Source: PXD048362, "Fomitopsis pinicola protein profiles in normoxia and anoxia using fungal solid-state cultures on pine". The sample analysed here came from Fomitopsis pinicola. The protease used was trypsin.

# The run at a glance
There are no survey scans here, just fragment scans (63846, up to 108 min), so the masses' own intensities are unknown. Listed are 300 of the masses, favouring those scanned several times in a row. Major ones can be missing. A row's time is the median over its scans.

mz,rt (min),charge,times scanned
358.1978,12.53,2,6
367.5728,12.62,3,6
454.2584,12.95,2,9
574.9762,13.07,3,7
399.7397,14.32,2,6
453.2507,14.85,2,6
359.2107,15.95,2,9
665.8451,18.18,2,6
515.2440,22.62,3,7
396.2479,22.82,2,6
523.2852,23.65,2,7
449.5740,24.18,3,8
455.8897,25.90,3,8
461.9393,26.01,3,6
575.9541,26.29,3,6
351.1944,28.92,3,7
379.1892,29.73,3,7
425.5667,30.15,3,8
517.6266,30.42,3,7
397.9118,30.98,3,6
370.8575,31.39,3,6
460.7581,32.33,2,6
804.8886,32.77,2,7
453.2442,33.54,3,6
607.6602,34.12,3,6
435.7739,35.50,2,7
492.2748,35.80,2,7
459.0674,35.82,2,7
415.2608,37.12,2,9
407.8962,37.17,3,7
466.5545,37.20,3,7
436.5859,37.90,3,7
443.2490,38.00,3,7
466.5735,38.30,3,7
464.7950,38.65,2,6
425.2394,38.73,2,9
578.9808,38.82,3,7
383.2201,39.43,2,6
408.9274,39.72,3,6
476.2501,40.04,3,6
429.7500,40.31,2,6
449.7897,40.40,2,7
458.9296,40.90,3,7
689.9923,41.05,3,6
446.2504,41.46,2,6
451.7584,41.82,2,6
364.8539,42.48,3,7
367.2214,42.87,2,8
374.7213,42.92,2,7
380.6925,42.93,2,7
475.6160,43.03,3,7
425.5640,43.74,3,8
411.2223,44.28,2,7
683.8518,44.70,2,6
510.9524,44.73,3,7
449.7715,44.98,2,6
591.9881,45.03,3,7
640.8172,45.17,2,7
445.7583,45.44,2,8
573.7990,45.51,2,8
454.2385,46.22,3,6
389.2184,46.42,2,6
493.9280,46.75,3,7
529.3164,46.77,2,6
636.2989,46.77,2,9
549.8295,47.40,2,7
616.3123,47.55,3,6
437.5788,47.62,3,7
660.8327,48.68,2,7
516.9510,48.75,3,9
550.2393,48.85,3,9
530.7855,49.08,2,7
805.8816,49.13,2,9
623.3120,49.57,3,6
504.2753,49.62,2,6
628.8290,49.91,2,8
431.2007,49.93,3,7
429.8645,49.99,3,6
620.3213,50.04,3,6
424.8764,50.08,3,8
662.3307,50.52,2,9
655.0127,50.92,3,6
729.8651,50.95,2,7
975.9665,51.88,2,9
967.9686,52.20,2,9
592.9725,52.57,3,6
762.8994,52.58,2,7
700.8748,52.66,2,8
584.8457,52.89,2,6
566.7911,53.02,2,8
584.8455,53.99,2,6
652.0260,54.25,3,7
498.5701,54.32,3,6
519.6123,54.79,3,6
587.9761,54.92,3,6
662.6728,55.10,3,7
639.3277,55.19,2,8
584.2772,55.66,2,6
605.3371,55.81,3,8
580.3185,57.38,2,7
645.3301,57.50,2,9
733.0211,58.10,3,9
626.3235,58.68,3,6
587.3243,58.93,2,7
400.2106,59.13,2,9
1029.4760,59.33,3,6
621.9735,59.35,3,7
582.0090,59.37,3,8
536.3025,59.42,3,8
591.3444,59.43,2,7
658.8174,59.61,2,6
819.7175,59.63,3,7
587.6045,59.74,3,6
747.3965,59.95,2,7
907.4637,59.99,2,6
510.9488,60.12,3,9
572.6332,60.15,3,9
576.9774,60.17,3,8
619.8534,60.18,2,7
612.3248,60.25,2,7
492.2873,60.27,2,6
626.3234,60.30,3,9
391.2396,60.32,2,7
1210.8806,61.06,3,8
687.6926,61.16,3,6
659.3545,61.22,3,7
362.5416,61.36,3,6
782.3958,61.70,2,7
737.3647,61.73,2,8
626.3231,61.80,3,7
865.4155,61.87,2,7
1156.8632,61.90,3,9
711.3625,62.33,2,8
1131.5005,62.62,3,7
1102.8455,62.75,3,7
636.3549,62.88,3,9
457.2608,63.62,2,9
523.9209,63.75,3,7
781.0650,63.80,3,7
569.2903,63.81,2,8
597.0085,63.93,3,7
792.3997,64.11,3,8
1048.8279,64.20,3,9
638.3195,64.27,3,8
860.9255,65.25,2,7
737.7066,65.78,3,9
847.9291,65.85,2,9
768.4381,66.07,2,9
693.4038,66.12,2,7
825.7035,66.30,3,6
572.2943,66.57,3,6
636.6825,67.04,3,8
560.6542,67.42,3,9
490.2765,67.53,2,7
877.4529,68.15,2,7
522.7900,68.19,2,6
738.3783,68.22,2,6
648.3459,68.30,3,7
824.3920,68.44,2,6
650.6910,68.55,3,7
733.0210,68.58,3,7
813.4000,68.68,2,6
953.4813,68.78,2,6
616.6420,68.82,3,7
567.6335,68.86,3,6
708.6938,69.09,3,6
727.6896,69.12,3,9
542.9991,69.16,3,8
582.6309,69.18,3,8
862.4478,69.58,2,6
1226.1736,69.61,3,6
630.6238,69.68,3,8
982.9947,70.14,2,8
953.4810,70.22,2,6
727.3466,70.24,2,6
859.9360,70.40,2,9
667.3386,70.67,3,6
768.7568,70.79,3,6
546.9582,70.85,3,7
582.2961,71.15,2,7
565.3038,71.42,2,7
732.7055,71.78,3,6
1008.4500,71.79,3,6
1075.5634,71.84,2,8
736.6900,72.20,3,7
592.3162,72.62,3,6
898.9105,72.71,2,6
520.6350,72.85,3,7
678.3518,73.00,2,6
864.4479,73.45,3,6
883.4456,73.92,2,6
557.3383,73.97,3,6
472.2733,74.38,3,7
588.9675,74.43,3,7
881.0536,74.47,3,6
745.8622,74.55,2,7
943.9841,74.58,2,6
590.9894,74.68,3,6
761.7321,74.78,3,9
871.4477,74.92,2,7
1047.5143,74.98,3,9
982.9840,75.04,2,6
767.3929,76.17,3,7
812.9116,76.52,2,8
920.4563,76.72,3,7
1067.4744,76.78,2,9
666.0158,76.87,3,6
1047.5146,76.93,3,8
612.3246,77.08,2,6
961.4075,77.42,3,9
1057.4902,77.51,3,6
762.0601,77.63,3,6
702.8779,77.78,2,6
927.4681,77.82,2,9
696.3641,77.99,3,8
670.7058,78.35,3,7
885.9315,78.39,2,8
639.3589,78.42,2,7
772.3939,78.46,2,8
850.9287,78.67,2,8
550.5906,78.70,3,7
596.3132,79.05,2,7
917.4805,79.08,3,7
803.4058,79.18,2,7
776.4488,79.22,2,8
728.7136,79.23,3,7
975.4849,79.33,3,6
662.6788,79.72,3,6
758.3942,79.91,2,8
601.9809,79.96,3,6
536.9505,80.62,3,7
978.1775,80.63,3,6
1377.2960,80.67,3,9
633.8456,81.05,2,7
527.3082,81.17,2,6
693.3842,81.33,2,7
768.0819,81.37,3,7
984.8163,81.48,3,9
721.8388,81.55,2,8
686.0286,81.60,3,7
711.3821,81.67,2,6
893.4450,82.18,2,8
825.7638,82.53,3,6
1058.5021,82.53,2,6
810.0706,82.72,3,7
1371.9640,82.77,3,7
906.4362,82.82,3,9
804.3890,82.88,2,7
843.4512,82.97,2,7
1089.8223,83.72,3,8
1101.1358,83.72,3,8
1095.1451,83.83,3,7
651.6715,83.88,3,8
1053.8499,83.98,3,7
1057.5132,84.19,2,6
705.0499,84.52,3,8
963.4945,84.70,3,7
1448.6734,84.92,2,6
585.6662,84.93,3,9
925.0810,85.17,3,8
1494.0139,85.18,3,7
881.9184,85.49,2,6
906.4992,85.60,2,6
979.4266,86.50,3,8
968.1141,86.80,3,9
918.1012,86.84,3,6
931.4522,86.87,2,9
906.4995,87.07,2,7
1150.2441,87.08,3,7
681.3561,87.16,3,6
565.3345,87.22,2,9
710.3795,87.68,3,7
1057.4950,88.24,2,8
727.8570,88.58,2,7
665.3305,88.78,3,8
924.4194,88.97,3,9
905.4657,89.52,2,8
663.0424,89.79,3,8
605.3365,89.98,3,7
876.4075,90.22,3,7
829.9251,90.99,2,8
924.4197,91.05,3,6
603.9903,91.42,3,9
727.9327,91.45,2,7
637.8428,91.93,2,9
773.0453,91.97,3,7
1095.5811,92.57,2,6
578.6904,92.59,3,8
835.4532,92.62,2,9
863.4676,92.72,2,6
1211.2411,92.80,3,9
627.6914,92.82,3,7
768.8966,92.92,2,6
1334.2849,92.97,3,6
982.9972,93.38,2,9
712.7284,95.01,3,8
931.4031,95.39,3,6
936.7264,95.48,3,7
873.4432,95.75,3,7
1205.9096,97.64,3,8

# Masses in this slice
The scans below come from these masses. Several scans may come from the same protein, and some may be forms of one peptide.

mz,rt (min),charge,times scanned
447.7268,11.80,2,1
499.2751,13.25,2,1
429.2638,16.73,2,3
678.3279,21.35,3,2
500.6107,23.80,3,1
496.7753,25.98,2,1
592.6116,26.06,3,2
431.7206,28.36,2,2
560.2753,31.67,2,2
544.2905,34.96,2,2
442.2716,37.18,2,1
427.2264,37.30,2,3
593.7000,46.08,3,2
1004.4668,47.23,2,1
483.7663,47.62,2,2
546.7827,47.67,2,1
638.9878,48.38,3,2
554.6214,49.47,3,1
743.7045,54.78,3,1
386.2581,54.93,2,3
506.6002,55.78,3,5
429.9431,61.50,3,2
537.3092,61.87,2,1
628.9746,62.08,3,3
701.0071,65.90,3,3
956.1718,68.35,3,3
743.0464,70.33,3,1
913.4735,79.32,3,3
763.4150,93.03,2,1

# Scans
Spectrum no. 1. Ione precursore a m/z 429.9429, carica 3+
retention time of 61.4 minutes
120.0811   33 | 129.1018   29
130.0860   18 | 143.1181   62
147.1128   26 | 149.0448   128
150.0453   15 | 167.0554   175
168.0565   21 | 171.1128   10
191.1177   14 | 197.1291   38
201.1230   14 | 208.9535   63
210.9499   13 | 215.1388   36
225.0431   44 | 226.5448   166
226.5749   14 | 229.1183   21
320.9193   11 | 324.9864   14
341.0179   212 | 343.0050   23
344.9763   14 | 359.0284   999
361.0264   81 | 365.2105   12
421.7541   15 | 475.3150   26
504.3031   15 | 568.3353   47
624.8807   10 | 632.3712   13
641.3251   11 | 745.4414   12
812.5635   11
Annotation: y1 147.1128, y8 812.5635, y9²⁺ 475.3150, b2 171.1128, y1-H2O 129.1018, y1-NH3 130.0860, a2 143.1181
Likeliest peptide: AVPAHGVVALLLK
Assignment confidence: 90%
Source protein: Alpha-galactosidase (FOMPIDRAFT_161682, S8F7I3, Fomitopsis schrenkii)

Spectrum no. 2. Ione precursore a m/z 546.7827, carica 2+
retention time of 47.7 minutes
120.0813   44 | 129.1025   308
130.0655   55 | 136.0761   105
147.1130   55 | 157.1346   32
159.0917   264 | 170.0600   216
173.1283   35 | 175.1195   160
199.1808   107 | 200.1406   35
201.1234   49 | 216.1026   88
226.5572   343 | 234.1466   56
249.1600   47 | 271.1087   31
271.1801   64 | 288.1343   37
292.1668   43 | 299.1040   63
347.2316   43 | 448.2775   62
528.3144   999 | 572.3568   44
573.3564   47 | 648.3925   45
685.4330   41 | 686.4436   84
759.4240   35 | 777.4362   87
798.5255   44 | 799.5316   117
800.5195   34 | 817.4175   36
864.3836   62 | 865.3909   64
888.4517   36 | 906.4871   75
Annotation: y1 147.1130, y2 234.1466, y3 347.2316, y4 448.2775, y6 648.3925, y7 777.4362, y8 906.4871, y1-H2O 129.1025, y7-H2O 759.4240, a2 288.1343, W immonium 159.0917
Likeliest peptide: WEESITLSK
Assignment confidence: 99%
Source protein: Clathrin heavy chain (FOMPIDRAFT_98027, S8FRR9, Fomitopsis schrenkii)

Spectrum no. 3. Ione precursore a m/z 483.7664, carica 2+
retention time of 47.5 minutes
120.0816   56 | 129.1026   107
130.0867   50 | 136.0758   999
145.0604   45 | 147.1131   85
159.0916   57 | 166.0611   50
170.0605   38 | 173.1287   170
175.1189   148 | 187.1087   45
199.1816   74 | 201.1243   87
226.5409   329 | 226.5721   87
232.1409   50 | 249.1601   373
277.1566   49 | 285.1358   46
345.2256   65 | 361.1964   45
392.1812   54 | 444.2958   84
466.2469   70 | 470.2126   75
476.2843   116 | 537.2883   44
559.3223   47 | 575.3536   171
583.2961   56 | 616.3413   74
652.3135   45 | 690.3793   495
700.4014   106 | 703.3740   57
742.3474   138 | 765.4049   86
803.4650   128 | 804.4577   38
Annotation: y1 175.1189, y4 476.2843, y5 575.3536, y6 690.3793, y7 803.4650, b2 277.1566, b3 392.1812, a2 249.1601, int(VT-CO) 173.1287, int(VT) 201.1243, Y immonium 136.0758
Likeliest peptide: YLDVTLSR
Assignment confidence: 99%
Source protein: CTP synthase (DAEQUDRAFT_689110, A0A165R8R4, Daedalea quercina)
Looks chimeric with: FHNALYSGDVLGR, charge 3, m/z 483.58; its peaks: y2 232.1409, b2 285.1358, y3 345.2256, y4 444.2958, b4 470.2126, y5 559.3223, b5 583.2961, y6 616.3413, y7 703.3740

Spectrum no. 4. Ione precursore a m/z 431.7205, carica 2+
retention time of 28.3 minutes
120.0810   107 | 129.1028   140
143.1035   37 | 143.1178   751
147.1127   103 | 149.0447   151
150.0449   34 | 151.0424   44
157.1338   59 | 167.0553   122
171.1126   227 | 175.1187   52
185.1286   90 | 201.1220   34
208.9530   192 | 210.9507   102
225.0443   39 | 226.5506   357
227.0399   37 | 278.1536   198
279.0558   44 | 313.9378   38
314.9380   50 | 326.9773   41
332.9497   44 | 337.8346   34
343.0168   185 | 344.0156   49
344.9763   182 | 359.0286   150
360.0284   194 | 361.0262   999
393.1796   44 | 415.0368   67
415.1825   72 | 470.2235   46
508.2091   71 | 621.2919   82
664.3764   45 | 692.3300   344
Annotation: none made
Likeliest peptide: unidentified

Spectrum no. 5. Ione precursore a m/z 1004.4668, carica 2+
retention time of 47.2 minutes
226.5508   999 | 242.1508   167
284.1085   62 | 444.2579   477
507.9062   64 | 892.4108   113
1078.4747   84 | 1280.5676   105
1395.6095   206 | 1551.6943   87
Annotation: y4 444.2579, y8 892.4108, y10 1078.4747, y12 1280.5676, y13 1395.6095, y15 1551.6943, b2 242.1508
Likeliest peptide: LQSQGVDTTADGEFDPATR
Assignment confidence: 90%
Source protein: DNA-directed RNA polymerase subunit beta (FOMPIDRAFT_100215, S8EE63, Fomitopsis schrenkii)

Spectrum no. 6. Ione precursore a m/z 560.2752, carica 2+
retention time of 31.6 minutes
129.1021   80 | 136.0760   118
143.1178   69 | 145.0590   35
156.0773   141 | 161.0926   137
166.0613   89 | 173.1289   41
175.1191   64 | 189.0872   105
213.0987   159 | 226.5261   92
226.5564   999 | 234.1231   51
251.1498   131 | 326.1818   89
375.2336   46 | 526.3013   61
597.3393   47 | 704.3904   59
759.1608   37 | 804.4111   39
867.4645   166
Annotation: y1 156.0773, y2 213.0987, y3 326.1818, y5 526.3013, y6 597.3393, b2 189.0872, a2 161.0926, Y immonium 136.0760
Likeliest peptide: TSGNYATVIGH
Assignment confidence: 99%
Source protein: Uncharacterized protein (FOMPIDRAFT_1047141, S8EF56, Fomitopsis schrenkii)

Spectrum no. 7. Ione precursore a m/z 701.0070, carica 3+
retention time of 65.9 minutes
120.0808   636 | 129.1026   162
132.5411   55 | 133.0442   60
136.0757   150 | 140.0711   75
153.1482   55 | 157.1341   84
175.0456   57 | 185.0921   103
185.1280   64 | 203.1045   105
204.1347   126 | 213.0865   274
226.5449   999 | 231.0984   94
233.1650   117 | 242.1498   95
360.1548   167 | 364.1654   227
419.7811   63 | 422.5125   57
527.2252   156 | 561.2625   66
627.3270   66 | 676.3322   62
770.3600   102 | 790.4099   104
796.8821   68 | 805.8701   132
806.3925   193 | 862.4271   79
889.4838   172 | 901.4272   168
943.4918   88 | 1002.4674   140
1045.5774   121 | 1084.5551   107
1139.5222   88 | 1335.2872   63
Annotation: y2 204.1347, y3 364.1654, y4 527.2252, y8 901.4272, y9 1002.4674, y10 1139.5222, y14²⁺ 770.3600, y15²⁺ 805.8701, y16²⁺ 862.4271, b2 231.0984, y1-H2O 129.1026, y10-H2O²⁺ 561.2625, y15-H2O²⁺ 796.8821, b2-H2O 213.0865, b3-H2O 360.1548, a2 203.1045, int(IA-CO) 157.1341, int(IA) 185.1280, F immonium 120.0808, C(cam) immonium 133.0442, Y immonium 136.0757
Likeliest peptide: ETFIATEGLHTGAFVYC[Carbamidomethyl]GK
Assignment confidence: 99%
Source protein: Uncharacterized protein (FOMPIDRAFT_1047141, S8EF56, Fomitopsis schrenkii)

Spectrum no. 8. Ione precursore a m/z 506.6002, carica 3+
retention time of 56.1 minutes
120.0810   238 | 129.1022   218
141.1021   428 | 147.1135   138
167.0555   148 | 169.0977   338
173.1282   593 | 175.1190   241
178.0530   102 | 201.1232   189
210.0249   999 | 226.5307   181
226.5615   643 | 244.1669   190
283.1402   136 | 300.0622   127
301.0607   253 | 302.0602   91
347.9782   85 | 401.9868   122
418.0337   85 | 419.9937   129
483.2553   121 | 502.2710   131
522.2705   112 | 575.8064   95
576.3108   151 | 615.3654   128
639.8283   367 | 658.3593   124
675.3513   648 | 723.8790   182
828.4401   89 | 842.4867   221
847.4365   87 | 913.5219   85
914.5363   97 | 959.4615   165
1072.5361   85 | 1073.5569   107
Annotation: y1 175.1190, y4 522.2705, y7 847.4365, y8²⁺ 502.2710, y9²⁺ 575.8064, y10²⁺ 639.8283, y11²⁺ 675.3513, y12²⁺ 723.8790, b2 169.0977, a2 141.1021, F immonium 120.0810
Likeliest peptide: APAQFRPLDFAER
Assignment confidence: 99%
Source protein: Uncharacterized protein (FOMPIDRAFT_1047141, S8EF56, Fomitopsis schrenkii)

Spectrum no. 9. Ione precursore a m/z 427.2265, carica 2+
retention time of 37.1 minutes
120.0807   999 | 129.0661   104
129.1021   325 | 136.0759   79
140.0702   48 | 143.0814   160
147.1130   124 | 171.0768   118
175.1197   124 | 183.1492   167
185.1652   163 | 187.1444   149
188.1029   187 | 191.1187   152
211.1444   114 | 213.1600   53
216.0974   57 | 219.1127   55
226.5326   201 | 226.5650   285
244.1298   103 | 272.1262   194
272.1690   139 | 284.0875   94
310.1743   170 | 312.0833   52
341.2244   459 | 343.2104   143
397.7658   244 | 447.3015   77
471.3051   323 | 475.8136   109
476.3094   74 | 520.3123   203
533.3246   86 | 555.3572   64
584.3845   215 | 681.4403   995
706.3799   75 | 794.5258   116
Annotation: y1 147.1130, y2 310.1743, y4 520.3123, y6 706.3799, b2 219.1127, y1-H2O 129.1021, a2 191.1187, F immonium 120.0807, Y immonium 136.0759
Likeliest peptide: FADPIYK
Assignment confidence: 95%
Source protein: beta-glucosidase (DAEQUDRAFT_689186, A0A165R9M2, Daedalea quercina)

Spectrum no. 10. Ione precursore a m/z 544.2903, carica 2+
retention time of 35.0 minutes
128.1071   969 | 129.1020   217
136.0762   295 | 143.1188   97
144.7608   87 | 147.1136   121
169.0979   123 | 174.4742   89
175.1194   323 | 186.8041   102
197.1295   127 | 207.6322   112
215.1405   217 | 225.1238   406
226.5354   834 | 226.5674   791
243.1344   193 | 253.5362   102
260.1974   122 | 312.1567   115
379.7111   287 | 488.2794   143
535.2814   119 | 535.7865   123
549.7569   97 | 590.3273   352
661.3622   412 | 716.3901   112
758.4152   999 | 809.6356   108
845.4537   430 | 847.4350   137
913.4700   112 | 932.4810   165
Annotation: y1 175.1194, y6 590.3273, y7 661.3622, y8 758.4152, y8²⁺ 379.7111, y9 845.4537, b2 243.1344, b10 913.4700, b2-H2O 225.1238, b3-H2O 312.1567, a2 215.1405, precursor-H2O²⁺ 535.2814, precursor-NH3²⁺ 535.7865, int(PA) 169.0979
Likeliest peptide: IESPAISSGAR
Assignment confidence: 45%
Close rivals: IEPSAISSGAR, probability 25%

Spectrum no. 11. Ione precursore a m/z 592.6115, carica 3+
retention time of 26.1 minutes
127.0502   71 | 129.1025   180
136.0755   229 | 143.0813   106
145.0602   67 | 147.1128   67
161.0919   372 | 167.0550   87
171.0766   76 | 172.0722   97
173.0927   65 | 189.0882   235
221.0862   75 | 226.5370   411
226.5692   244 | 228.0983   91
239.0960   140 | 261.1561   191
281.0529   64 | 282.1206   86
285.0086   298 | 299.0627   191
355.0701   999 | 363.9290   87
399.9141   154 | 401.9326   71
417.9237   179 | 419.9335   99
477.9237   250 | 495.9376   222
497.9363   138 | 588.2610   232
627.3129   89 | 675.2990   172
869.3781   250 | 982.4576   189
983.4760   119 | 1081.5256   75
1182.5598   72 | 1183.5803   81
Against scan 6, the neutral mass is about 656.28 Da heavier. Recurring here: that scan's b2. Moved by the same mass: that scan's y2 to 869.3781 (y8 here), y3 to 982.4576 (y9 here), y5 to 1182.5598 (y11 here).
Annotation: y1 147.1128, y2 261.1561, y5 588.2610, y6 675.2990, y8 869.3781, y9 982.4576, y10 1081.5256, y11 1182.5598, y12²⁺ 627.3129, b2 189.0882, y1-H2O 129.1025, b2-H2O 171.0766, b3-H2O 228.0983, a2 161.0919, int(GHS) 282.1206, Y immonium 136.0755
Likeliest peptide: TSGNYATVIGHSPDDNK
Assignment confidence: 99%
Source protein: Uncharacterized protein (FOMPIDRAFT_1047141, S8EF56, Fomitopsis schrenkii)

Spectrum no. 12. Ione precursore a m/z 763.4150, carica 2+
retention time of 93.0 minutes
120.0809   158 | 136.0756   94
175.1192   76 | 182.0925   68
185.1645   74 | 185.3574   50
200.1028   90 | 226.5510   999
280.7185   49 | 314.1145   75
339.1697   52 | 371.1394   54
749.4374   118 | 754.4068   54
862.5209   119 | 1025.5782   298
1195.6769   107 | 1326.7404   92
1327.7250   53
Annotation: y1 175.1192, y6 749.4374, y7 862.5209, y8 1025.5782, y10 1195.6769, y11 1326.7404, b2 200.1028, b2-H2O 182.0925, b3-NH3 314.1145, b4-NH3 371.1394, precursor-H2O²⁺ 754.4068, F immonium 120.0809, Y immonium 136.0756
Likeliest peptide: QAMGIYLTNFLVR
Assignment confidence: 99%
Source protein: DNA-directed RNA polymerase subunit beta (FOMPIDRAFT_100215, S8EE63, Fomitopsis schrenkii)

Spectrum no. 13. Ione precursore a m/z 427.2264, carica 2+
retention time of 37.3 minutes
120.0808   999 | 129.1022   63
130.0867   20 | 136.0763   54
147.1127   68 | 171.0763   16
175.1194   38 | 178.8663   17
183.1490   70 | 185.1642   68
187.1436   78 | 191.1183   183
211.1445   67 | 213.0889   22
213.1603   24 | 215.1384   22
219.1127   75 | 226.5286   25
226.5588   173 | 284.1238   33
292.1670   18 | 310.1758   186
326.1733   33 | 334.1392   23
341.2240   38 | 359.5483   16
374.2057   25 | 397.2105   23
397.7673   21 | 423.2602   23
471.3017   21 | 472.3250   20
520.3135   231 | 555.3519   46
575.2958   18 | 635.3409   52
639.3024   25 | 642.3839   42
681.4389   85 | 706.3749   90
The same precursor as scan 9 and at about the same time. The peaks in common include scan 9's b2, y1, y2, y4 and y6.
Annotation: y1 147.1127, y2 310.1758, y3 423.2602, y4 520.3135, y5 635.3409, y6 706.3749, b2 219.1127, b3 334.1392, y1-H2O 129.1022, y1-NH3 130.0867, y2-H2O 292.1670, a2 191.1183, int(PI-CO) 183.1490, int(PI) 211.1445, int(DP) 213.0889, int(ADP) 284.1238, int(DPI) 326.1733, int(PIY) 374.2057, int(ADPI) 397.2105, F immonium 120.0808, Y immonium 136.0763
Likeliest peptide: FADPIYK
Assignment confidence: 99%
Source protein: beta-glucosidase (DAEQUDRAFT_689186, A0A165R9M2, Daedalea quercina)

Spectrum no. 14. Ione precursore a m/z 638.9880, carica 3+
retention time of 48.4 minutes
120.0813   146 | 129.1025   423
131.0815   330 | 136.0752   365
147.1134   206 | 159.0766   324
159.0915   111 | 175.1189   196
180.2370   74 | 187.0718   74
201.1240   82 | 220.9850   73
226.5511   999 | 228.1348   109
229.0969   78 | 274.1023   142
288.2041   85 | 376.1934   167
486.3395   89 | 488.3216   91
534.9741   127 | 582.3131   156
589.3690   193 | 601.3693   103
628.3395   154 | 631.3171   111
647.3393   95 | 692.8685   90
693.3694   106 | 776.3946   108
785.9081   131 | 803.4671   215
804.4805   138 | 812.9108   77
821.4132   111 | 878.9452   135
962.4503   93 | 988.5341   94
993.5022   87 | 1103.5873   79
Annotation: y1 175.1189, y4 486.3395, y5 601.3693, y10²⁺ 628.3395, y11²⁺ 692.8685, y12²⁺ 785.9081, y13²⁺ 821.4132, y14²⁺ 878.9452, b2 159.0766, b3 274.1023, y13-NH3²⁺ 812.9108, a2 131.0815, F immonium 120.0813, W immonium 159.0915, y11²⁺ 13C 693.3694
Likeliest peptide: SADAWEHNQFKDVIVR
Assignment confidence: 99%
Source protein: Clathrin heavy chain (FOMPIDRAFT_98027, S8FRR9, Fomitopsis schrenkii)

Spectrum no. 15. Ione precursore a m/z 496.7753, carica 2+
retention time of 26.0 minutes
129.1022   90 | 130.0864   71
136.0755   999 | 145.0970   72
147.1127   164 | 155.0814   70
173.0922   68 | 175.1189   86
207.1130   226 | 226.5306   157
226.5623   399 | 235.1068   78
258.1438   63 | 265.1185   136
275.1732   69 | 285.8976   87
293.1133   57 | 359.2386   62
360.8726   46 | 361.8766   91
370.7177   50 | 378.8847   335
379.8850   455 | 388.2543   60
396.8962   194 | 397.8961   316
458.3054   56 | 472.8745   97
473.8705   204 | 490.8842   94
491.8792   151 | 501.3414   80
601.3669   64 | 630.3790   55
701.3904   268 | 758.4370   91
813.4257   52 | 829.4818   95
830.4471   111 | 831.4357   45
Annotation: y1 147.1127, y2 275.1732, y3 388.2543, y4 501.3414, y5 630.3790, y6 758.4370, y7 829.4818, b2 235.1068, y1-H2O 129.1022, y1-NH3 130.0864, y2-NH3 258.1438, y6-H2O²⁺ 370.7177, a2 207.1130, Y immonium 136.0755
Likeliest peptide: YAQEILQK
Assignment confidence: 99%
Source protein: DNA-directed RNA polymerase subunit beta (FOMPIDRAFT_100215, S8EE63, Fomitopsis schrenkii)

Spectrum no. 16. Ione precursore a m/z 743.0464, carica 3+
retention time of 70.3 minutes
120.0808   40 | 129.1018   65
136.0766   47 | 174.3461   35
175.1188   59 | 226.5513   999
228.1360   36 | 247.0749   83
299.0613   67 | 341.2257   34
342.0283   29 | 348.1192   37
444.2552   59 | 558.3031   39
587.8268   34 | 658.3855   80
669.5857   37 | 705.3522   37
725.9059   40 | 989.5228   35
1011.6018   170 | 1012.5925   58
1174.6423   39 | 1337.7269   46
Annotation: y1 175.1188, y6 658.3855, y9 1011.6018, y10 1174.6423, y10²⁺ 587.8268, y11 1337.7269, y12²⁺ 725.9059, b2 247.0749, b3 348.1192, Y immonium 136.0766
Likeliest peptide: MDTMANILYYPQKPLATTR
Assignment confidence: 90%
Source protein: DNA-directed RNA polymerase subunit beta (FOMPIDRAFT_100215, S8EE63, Fomitopsis schrenkii)

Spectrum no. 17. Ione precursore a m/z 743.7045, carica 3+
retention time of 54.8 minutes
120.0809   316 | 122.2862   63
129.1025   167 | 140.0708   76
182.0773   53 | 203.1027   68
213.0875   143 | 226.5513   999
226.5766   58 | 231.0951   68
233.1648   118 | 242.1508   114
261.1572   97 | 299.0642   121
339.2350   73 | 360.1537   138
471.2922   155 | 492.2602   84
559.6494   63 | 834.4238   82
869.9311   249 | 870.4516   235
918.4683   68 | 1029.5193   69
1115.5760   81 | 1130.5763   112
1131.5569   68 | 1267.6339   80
Relative to scan 7, the neutral mass is about 128.09 Da heavier. Shared peaks include that scan's b2. Moved by the same mass, divided by the ion's charge: that scan's y3 to 492.2602 (y4 here), y8 to 1029.5193 (y9 here), y9 to 1130.5763 (y10 here), y10 to 1267.6339 (y11 here), y14²⁺ to 834.4238 (y15²⁺ here).
Annotation: y4 492.2602, y9 1029.5193, y10 1130.5763, y11 1267.6339, y15²⁺ 834.4238, y16²⁺ 869.9311, b2 231.0951, y1-H2O 129.1025, b2-H2O 213.0875, b3-H2O 360.1537, a2 203.1027, F immonium 120.0809
Likeliest peptide: ETFIATEGLHTGAFVYC[Carbamidomethyl]GKK
Assignment confidence: 90%
Source protein: Uncharacterized protein (FOMPIDRAFT_1047141, S8EF56, Fomitopsis schrenkii)

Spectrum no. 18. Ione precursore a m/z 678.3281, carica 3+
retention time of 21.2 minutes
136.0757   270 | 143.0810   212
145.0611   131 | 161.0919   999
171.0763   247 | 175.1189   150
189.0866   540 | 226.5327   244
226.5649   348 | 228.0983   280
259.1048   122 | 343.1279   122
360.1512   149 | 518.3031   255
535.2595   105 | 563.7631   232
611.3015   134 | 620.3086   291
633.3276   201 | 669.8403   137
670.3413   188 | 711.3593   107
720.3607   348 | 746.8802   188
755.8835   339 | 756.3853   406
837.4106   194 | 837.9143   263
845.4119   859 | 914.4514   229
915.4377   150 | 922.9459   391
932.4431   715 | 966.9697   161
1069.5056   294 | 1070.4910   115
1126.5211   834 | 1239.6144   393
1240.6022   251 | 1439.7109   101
Relative to scan 11, the neutral mass is about 257.15 Da heavier. Shared peaks include that scan's b2. Moved by the same mass: scan 11's y2 to 518.3031 (y4 here), y5 to 845.4119 (y7 here), y6 to 932.4431 (y8 here), y8 to 1126.5211 (y10 here), y9 to 1239.6144 (y11 here).
Annotation: y1 175.1189, y4 518.3031, y5 633.3276, y7 845.4119, y8 932.4431, y9 1069.5056, y9²⁺ 535.2595, y10 1126.5211, y10²⁺ 563.7631, y11 1239.6144, y11²⁺ 620.3086, y12²⁺ 669.8403, y13 1439.7109, y13²⁺ 720.3607, y14²⁺ 755.8835, y15²⁺ 837.4106, y17²⁺ 922.9459, b2 189.0866, b4 360.1512, y11-H2O²⁺ 611.3015, y13-H2O²⁺ 711.3593, y14-H2O²⁺ 746.8802, b2-H2O 171.0763, b3-H2O 228.0983, b4-NH3 343.1279, a2 161.0919, int(SG) 145.0611, int(SGN) 259.1048, Y immonium 136.0757, y12²⁺ 13C 670.3413, y14²⁺ 13C 756.3853, y15²⁺ 13C 837.9143
Likeliest peptide: TSGNYATVIGHSPDDNKTR
Assignment confidence: 99%
Source protein: Uncharacterized protein (FOMPIDRAFT_1047141, S8EF56, Fomitopsis schrenkii)

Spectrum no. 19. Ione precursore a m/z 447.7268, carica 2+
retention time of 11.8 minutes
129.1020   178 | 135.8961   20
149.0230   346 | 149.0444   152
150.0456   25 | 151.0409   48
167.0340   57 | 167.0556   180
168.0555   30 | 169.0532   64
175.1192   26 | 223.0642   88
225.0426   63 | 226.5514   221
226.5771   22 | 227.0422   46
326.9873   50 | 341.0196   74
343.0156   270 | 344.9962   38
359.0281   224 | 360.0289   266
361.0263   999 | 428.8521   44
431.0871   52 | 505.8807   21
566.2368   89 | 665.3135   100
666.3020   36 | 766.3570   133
Annotation: y1 175.1192, y5 566.2368, y6 665.3135, y7 766.3570
Likeliest peptide: KTVSGSC[Carbamidomethyl]R
Assignment confidence: 90%
Source protein: Uncharacterized protein (FOMPIDRAFT_1047141, S8EF56, Fomitopsis schrenkii)

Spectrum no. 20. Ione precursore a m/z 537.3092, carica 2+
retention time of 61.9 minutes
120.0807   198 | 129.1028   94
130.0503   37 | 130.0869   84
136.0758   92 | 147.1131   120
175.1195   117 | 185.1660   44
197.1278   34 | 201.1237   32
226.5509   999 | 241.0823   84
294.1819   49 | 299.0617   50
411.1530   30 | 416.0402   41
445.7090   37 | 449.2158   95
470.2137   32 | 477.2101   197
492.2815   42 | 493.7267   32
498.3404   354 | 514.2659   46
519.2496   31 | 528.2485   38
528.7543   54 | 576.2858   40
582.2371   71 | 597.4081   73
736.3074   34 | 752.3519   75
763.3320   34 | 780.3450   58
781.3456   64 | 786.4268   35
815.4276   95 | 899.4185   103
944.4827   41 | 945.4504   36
Annotation: y1 175.1195, y4 498.3404, y5 597.4081, b4 477.2101, b5 576.2858, b7 786.4268, a2 197.1278, a4 449.2158
Likeliest peptide: [Gln->pyro-Glu]-QIDHVPLIR
Assignment confidence: 98%
Source protein: Clathrin heavy chain (FOMPIDRAFT_98027, S8FRR9, Fomitopsis schrenkii)

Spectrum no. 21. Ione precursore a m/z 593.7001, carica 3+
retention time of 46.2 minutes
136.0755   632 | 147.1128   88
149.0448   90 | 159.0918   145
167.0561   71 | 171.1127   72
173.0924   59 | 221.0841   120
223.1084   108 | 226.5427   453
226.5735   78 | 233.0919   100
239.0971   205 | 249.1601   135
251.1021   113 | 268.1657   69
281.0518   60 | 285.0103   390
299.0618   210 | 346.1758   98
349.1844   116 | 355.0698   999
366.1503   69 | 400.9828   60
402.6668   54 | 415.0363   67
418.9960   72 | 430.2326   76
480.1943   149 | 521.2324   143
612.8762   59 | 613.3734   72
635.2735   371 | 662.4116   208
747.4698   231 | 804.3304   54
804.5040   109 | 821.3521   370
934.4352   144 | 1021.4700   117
Annotation: y1 147.1128, y12²⁺ 612.8762, y13²⁺ 662.4116, y15²⁺ 747.4698, b2 173.0924, b3-H2O 268.1657, y12²⁺ 13C 613.3734
Likeliest peptide: ATIGIVAGGGRIDKPLLK
Assignment confidence: 90%
Source protein: Uncharacterized protein (FOMPIDRAFT_1047141, S8EF56, Fomitopsis schrenkii)
Looks chimeric with: YSLWNGDSSR, charge 2, m/z 592.77; its peaks: b2 251.1021, y3 349.1844, y5 521.2324, y6 635.2735, y7 821.3521, y8 934.4352, y9 1021.4700

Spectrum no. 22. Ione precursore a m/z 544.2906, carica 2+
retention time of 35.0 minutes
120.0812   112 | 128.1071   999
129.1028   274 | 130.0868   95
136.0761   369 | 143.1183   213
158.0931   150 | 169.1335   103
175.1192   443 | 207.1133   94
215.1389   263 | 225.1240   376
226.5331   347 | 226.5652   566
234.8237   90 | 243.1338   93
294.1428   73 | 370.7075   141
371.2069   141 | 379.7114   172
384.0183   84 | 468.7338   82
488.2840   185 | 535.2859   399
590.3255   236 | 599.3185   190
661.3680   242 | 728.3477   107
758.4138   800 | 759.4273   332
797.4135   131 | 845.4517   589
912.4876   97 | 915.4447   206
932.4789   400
Annotation: y1 175.1192, y6 590.3255, y7 661.3680, y9 845.4517, b2 243.1338, y1-NH3 158.0931, b2-H2O 225.1240, a2 215.1389, precursor-H2O²⁺ 535.2859
Likeliest peptide: IEPSAISSGAR
Assignment confidence: 60%
Close rivals: IESPAISSGAR, probability 10%
Source protein: Uncharacterized protein (DAEQUDRAFT_665215, A0A165SEP1, Daedalea quercina), if the peptide is right

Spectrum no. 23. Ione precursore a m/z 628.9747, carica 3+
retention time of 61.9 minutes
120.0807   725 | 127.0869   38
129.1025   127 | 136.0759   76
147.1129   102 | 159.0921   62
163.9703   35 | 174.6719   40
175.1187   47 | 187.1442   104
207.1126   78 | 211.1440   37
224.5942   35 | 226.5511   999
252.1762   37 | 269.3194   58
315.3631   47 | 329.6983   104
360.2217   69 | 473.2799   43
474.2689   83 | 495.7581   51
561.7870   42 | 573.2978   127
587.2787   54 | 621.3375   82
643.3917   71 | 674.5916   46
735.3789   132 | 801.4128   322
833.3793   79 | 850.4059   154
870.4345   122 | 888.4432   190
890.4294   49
Annotation: y1 147.1129, y3 360.2217, y4 474.2689, y5 621.3375, y6 735.3789, y7 850.4059, b5 573.2978, b7 801.4128, b8 888.4432, y1-H2O 129.1025, y7-NH3 833.3793, b8-H2O 870.4345, a2 187.1442, F immonium 120.0807
Likeliest peptide: TLRDSIDSFDNFNNVK
Assignment confidence: 99%
Source protein: Clathrin heavy chain (FOMPIDRAFT_98027, S8FRR9, Fomitopsis schrenkii)

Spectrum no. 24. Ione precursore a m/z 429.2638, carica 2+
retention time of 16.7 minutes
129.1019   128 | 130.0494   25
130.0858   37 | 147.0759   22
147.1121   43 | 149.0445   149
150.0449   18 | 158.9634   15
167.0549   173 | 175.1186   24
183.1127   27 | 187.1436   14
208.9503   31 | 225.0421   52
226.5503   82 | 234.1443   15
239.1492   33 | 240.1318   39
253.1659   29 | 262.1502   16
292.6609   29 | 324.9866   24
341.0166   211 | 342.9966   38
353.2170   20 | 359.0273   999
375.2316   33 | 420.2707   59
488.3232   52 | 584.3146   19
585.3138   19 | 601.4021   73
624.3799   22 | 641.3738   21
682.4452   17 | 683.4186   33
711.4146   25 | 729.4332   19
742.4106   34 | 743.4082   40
Annotation: y1 147.1121, y2 234.1443, b6 624.3799, b7 711.4146, y1-H2O 129.1019, y1-NH3 130.0858, b2-NH3 253.1659, a7 683.4186
Likeliest peptide: IRLPSGSK
Assignment confidence: 90%
Source protein: Uncharacterized protein (FOMPIDRAFT_1047141, S8EF56, Fomitopsis schrenkii)

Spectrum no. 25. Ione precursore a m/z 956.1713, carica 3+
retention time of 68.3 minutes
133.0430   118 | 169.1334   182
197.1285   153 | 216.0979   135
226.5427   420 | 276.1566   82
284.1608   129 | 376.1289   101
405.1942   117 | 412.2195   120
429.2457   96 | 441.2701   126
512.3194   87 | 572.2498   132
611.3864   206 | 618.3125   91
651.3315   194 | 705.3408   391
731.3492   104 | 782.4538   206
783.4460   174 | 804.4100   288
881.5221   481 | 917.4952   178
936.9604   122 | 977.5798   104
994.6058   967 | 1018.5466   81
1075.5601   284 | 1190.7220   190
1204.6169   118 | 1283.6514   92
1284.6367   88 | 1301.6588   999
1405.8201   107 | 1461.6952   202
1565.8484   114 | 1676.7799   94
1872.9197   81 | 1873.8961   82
Annotation: y2 276.1566, y3 405.1942, y5 618.3125, y6 705.3408, y7 804.4100, y8 917.4952, y9 1018.5466, y10 1075.5601, y11 1204.6169, y12 1301.6588, y12²⁺ 651.3315, y13 1461.6952, y13²⁺ 731.3492, y15 1676.7799, y17 1872.9197, y17²⁺ 936.9604, b5 512.3194, b6 611.3864, b8 782.4538, b9 881.5221, b9²⁺ 441.2701, b10 994.6058, b12 1190.7220, b14 1405.8201, b15 1565.8484, y12-H2O 1283.6514, y12-NH3 1284.6367, b10-NH3 977.5798, int(PV-CO) 169.1334, int(PV) 197.1285, int(SQ) 216.0979, int(PVS) 284.1608, int(SQC[Carbamidomethyl]) 376.1289, int(PVSQ) 412.2195, int(PVSQC[Carbamidomethyl]) 572.2498, C(cam) immonium 133.0430
Likeliest peptide: KAQLAVGNVLPVSQC[Carbamidomethyl]PEGTIVSNVEEK
Assignment confidence: 99%
Source protein: Uncharacterized protein (FOMPIDRAFT_1047141, S8EF56, Fomitopsis schrenkii)

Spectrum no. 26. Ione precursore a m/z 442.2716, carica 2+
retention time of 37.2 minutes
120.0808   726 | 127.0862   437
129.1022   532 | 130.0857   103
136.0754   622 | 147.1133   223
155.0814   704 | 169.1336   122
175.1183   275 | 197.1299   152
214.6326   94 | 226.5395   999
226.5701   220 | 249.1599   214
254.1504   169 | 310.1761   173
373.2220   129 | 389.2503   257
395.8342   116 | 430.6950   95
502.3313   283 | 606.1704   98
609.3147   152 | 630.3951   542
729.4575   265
Annotation: y1 175.1183, y3 389.2503, y4 502.3313, y5 630.3951, y6 729.4575, b2 155.0814, b3 254.1504, a2 127.0862
Likeliest peptide: GPVQILTR
Assignment confidence: 99%
Source protein: DNA-directed RNA polymerase subunit beta (FOMPIDRAFT_100215, S8EE63, Fomitopsis schrenkii)

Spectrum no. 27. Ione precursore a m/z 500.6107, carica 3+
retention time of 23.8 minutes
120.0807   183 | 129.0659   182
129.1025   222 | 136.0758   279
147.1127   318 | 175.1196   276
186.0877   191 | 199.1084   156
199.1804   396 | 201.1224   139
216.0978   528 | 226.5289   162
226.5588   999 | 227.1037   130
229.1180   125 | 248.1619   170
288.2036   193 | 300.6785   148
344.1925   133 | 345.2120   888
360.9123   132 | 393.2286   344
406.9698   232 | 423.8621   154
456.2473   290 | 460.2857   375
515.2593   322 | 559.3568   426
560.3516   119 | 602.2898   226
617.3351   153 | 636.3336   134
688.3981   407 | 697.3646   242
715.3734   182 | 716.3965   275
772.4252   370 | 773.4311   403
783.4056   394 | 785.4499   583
Annotation: y1 175.1196, y4 460.2857, y5 559.3568, y6 688.3981, y7 785.4499, y7²⁺ 393.2286, b4 515.2593, b6 715.3734, b6-H2O 697.3646
Likeliest peptide: RKDDISPEVSVVR
Assignment confidence: 98%
Source protein: DNA-directed RNA polymerase subunit beta (FOMPIDRAFT_100215, S8EE63, Fomitopsis schrenkii)

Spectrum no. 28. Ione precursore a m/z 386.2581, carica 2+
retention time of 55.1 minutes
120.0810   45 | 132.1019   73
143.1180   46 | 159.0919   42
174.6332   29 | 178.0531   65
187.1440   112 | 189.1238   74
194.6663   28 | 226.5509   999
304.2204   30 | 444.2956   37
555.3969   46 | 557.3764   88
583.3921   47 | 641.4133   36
Annotation: y1 132.1019, y2 189.1238, b5 583.3921, a5 555.3969
Likeliest peptide: LRTVLGL
Assignment confidence: 90%
Source protein: tripeptidyl-peptidase II (FOMPIDRAFT_1113467, S8G2W6, Fomitopsis schrenkii)

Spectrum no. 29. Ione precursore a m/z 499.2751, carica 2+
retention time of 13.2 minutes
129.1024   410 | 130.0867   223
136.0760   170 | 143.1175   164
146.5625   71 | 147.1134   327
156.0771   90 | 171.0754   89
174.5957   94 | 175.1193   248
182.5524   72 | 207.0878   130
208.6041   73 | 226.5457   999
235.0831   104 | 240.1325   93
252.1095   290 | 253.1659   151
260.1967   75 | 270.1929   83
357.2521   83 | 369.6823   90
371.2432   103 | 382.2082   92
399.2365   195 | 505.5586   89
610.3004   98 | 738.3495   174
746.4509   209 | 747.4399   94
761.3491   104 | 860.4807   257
Annotation: y1 147.1134, y2 260.1967, y7 746.4509, y8 860.4807, b2 252.1095, b7 738.3495, b7²⁺ 369.6823, y1-H2O 129.1024, y1-NH3 130.0867, b2-NH3 235.0831
Likeliest peptide: HNTITNGLK
Assignment confidence: 99%
Source protein: DNA-directed RNA polymerase subunit beta (FOMPIDRAFT_100215, S8EE63, Fomitopsis schrenkii)

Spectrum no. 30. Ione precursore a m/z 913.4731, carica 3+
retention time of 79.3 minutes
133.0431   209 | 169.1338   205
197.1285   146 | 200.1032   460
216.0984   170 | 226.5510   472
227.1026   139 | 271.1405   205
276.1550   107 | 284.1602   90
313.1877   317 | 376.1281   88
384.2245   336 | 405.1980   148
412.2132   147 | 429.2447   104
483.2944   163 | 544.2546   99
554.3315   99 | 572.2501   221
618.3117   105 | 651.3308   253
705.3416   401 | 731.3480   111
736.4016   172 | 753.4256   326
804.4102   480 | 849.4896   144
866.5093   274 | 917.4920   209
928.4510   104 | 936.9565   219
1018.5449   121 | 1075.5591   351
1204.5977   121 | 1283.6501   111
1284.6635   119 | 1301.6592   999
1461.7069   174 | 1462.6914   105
Against scan 25, the neutral mass is about 128.09 Da lighter. The peaks in common include scan 25's y8, y9, y10, y11, y12, y12²⁺, y13²⁺ and y17²⁺. Shifted by that mass: scan 25's b5 to 384.2245 (b4 here), b6 to 483.2944 (b5 here), b9 to 753.4256 (b8 here), b10 to 866.5093 (b9 here).
Annotation: y2 276.1550, y3 405.1980, y5 618.3117, y6 705.3416, y7 804.4102, y8 917.4920, y9 1018.5449, y10 1075.5591, y11 1204.5977, y12 1301.6592, y12²⁺ 651.3308, y13²⁺ 731.3480, y17²⁺ 936.9565, b2 200.1032, b3 313.1877, b4 384.2245, b5 483.2944, b8 753.4256, b9 866.5093, y12-H2O 1283.6501, y17-NH3²⁺ 928.4510, b8-NH3 736.4016, b9-NH3 849.4896, int(PV-CO) 169.1338, int(PV) 197.1285, int(SQ) 216.0984, int(PE) 227.1026, int(VGN) 271.1405, int(PVS) 284.1602, int(SQC[Carbamidomethyl]) 376.1281, int(PVSQC[Carbamidomethyl]) 572.2501, C(cam) immonium 133.0431, y12-H2O 13C 1284.6635
Likeliest peptide: AQLAVGNVLPVSQC[Carbamidomethyl]PEGTIVSNVEEK
Assignment confidence: 99%
Source protein: Uncharacterized protein (FOMPIDRAFT_1047141, S8EF56, Fomitopsis schrenkii)

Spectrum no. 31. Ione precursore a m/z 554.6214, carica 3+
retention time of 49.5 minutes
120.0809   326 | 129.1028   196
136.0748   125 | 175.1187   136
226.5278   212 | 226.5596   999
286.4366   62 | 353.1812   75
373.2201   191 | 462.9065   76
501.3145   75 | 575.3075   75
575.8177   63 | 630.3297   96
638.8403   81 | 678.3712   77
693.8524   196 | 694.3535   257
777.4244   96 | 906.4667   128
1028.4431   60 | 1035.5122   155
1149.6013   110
Annotation: y1 175.1187, y3 373.2201, y4 501.3145, y6 777.4244, y7 906.4667, y8 1035.5122, y10²⁺ 638.8403, b12²⁺ 693.8524, y11-NH3²⁺ 694.3535, F immonium 120.0809
Likeliest peptide: SGIQQLEEFEKPTR
Assignment confidence: 99%
Source protein: DNA-directed RNA polymerase subunit beta (FOMPIDRAFT_100215, S8EE63, Fomitopsis schrenkii)

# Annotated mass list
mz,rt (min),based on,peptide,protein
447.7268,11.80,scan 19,KTVSGSC[Carbamidomethyl]R,Uncharacterized protein (S8EF56)
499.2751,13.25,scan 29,HNTITNGLK,DNA-directed RNA polymerase subunit beta (S8EE63)
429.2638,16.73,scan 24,IRLPSGSK,Uncharacterized protein (S8EF56)
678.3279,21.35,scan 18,TSGNYATVIGHSPDDNKTR,Uncharacterized protein (S8EF56)
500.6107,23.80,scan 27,RKDDISPEVSVVR,DNA-directed RNA polymerase subunit beta (S8EE63)
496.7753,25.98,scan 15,YAQEILQK,DNA-directed RNA polymerase subunit beta (S8EE63)
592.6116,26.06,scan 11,TSGNYATVIGHSPDDNK,Uncharacterized protein (S8EF56)
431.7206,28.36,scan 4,unknown,-
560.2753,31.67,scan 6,TSGNYATVIGH,Uncharacterized protein (S8EF56)
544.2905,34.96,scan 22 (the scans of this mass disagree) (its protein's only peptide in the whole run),IEPSAISSGAR (uncertain),"Uncharacterized protein (A0A165SEP1), if the peptide is right (rests on one peptide)"
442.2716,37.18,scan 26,GPVQILTR,DNA-directed RNA polymerase subunit beta (S8EE63)
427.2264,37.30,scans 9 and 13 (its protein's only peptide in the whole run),FADPIYK,beta-glucosidase (A0A165R9M2) (rests on one peptide)
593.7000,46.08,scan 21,ATIGIVAGGGRIDKPLLK,Uncharacterized protein (S8EF56)
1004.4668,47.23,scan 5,LQSQGVDTTADGEFDPATR,DNA-directed RNA polymerase subunit beta (S8EE63)
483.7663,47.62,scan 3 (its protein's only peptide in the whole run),YLDVTLSR,CTP synthase (A0A165R8R4) (rests on one peptide)
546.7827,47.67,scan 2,WEESITLSK,Clathrin heavy chain (S8FRR9)
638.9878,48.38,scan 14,SADAWEHNQFKDVIVR,Clathrin heavy chain (S8FRR9)
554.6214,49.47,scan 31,SGIQQLEEFEKPTR,DNA-directed RNA polymerase subunit beta (S8EE63)
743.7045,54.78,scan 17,ETFIATEGLHTGAFVYC[Carbamidomethyl]GKK,Uncharacterized protein (S8EF56)
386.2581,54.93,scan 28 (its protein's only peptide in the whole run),LRTVLGL,tripeptidyl-peptidase II (S8G2W6) (rests on one peptide)
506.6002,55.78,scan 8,APAQFRPLDFAER,Uncharacterized protein (S8EF56)
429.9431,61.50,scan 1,AVPAHGVVALLLK,Alpha-galactosidase (S8F7I3)
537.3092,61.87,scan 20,[Gln->pyro-Glu]-QIDHVPLIR,Clathrin heavy chain (S8FRR9)
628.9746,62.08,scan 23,TLRDSIDSFDNFNNVK,Clathrin heavy chain (S8FRR9)
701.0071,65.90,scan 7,ETFIATEGLHTGAFVYC[Carbamidomethyl]GK,Uncharacterized protein (S8EF56)
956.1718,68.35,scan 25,KAQLAVGNVLPVSQC[Carbamidomethyl]PEGTIVSNVEEK,Uncharacterized protein (S8EF56)
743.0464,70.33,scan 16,MDTMANILYYPQKPLATTR,DNA-directed RNA polymerase subunit beta (S8EE63)
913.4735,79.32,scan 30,AQLAVGNVLPVSQC[Carbamidomethyl]PEGTIVSNVEEK,Uncharacterized protein (S8EF56)
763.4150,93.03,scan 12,QAMGIYLTNFLVR,DNA-directed RNA polymerase subunit beta (S8EE63)

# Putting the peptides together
- Scans 2, 14, 20 and 23: 4 peptides of Clathrin heavy chain (FOMPIDRAFT_98027, S8FRR9, Fomitopsis schrenkii). These scans cover residues 1388-1403, 1447-1455, 1485-1500 and 1527-1535 of its 1686 residues.
- Scans 5, 12, 15, 16, 26, 27, 29 and 31: 8 peptides of DNA-directed RNA polymerase subunit beta (FOMPIDRAFT_100215, S8EE63, Fomitopsis schrenkii). These scans cover residues 362-369, 461-469, 615-627, 712-730, 778-809, 868-881 and 1111-1118 of its 1227 residues.
- Scans 6, 7, 8, 11, 17, 18, 19, 21, 24, 25 and 30: 11 peptides of Uncharacterized protein (FOMPIDRAFT_1047141, S8EF56, Fomitopsis schrenkii). These scans cover residues 24-36, 73-118 and 128-180 of its 254 residues.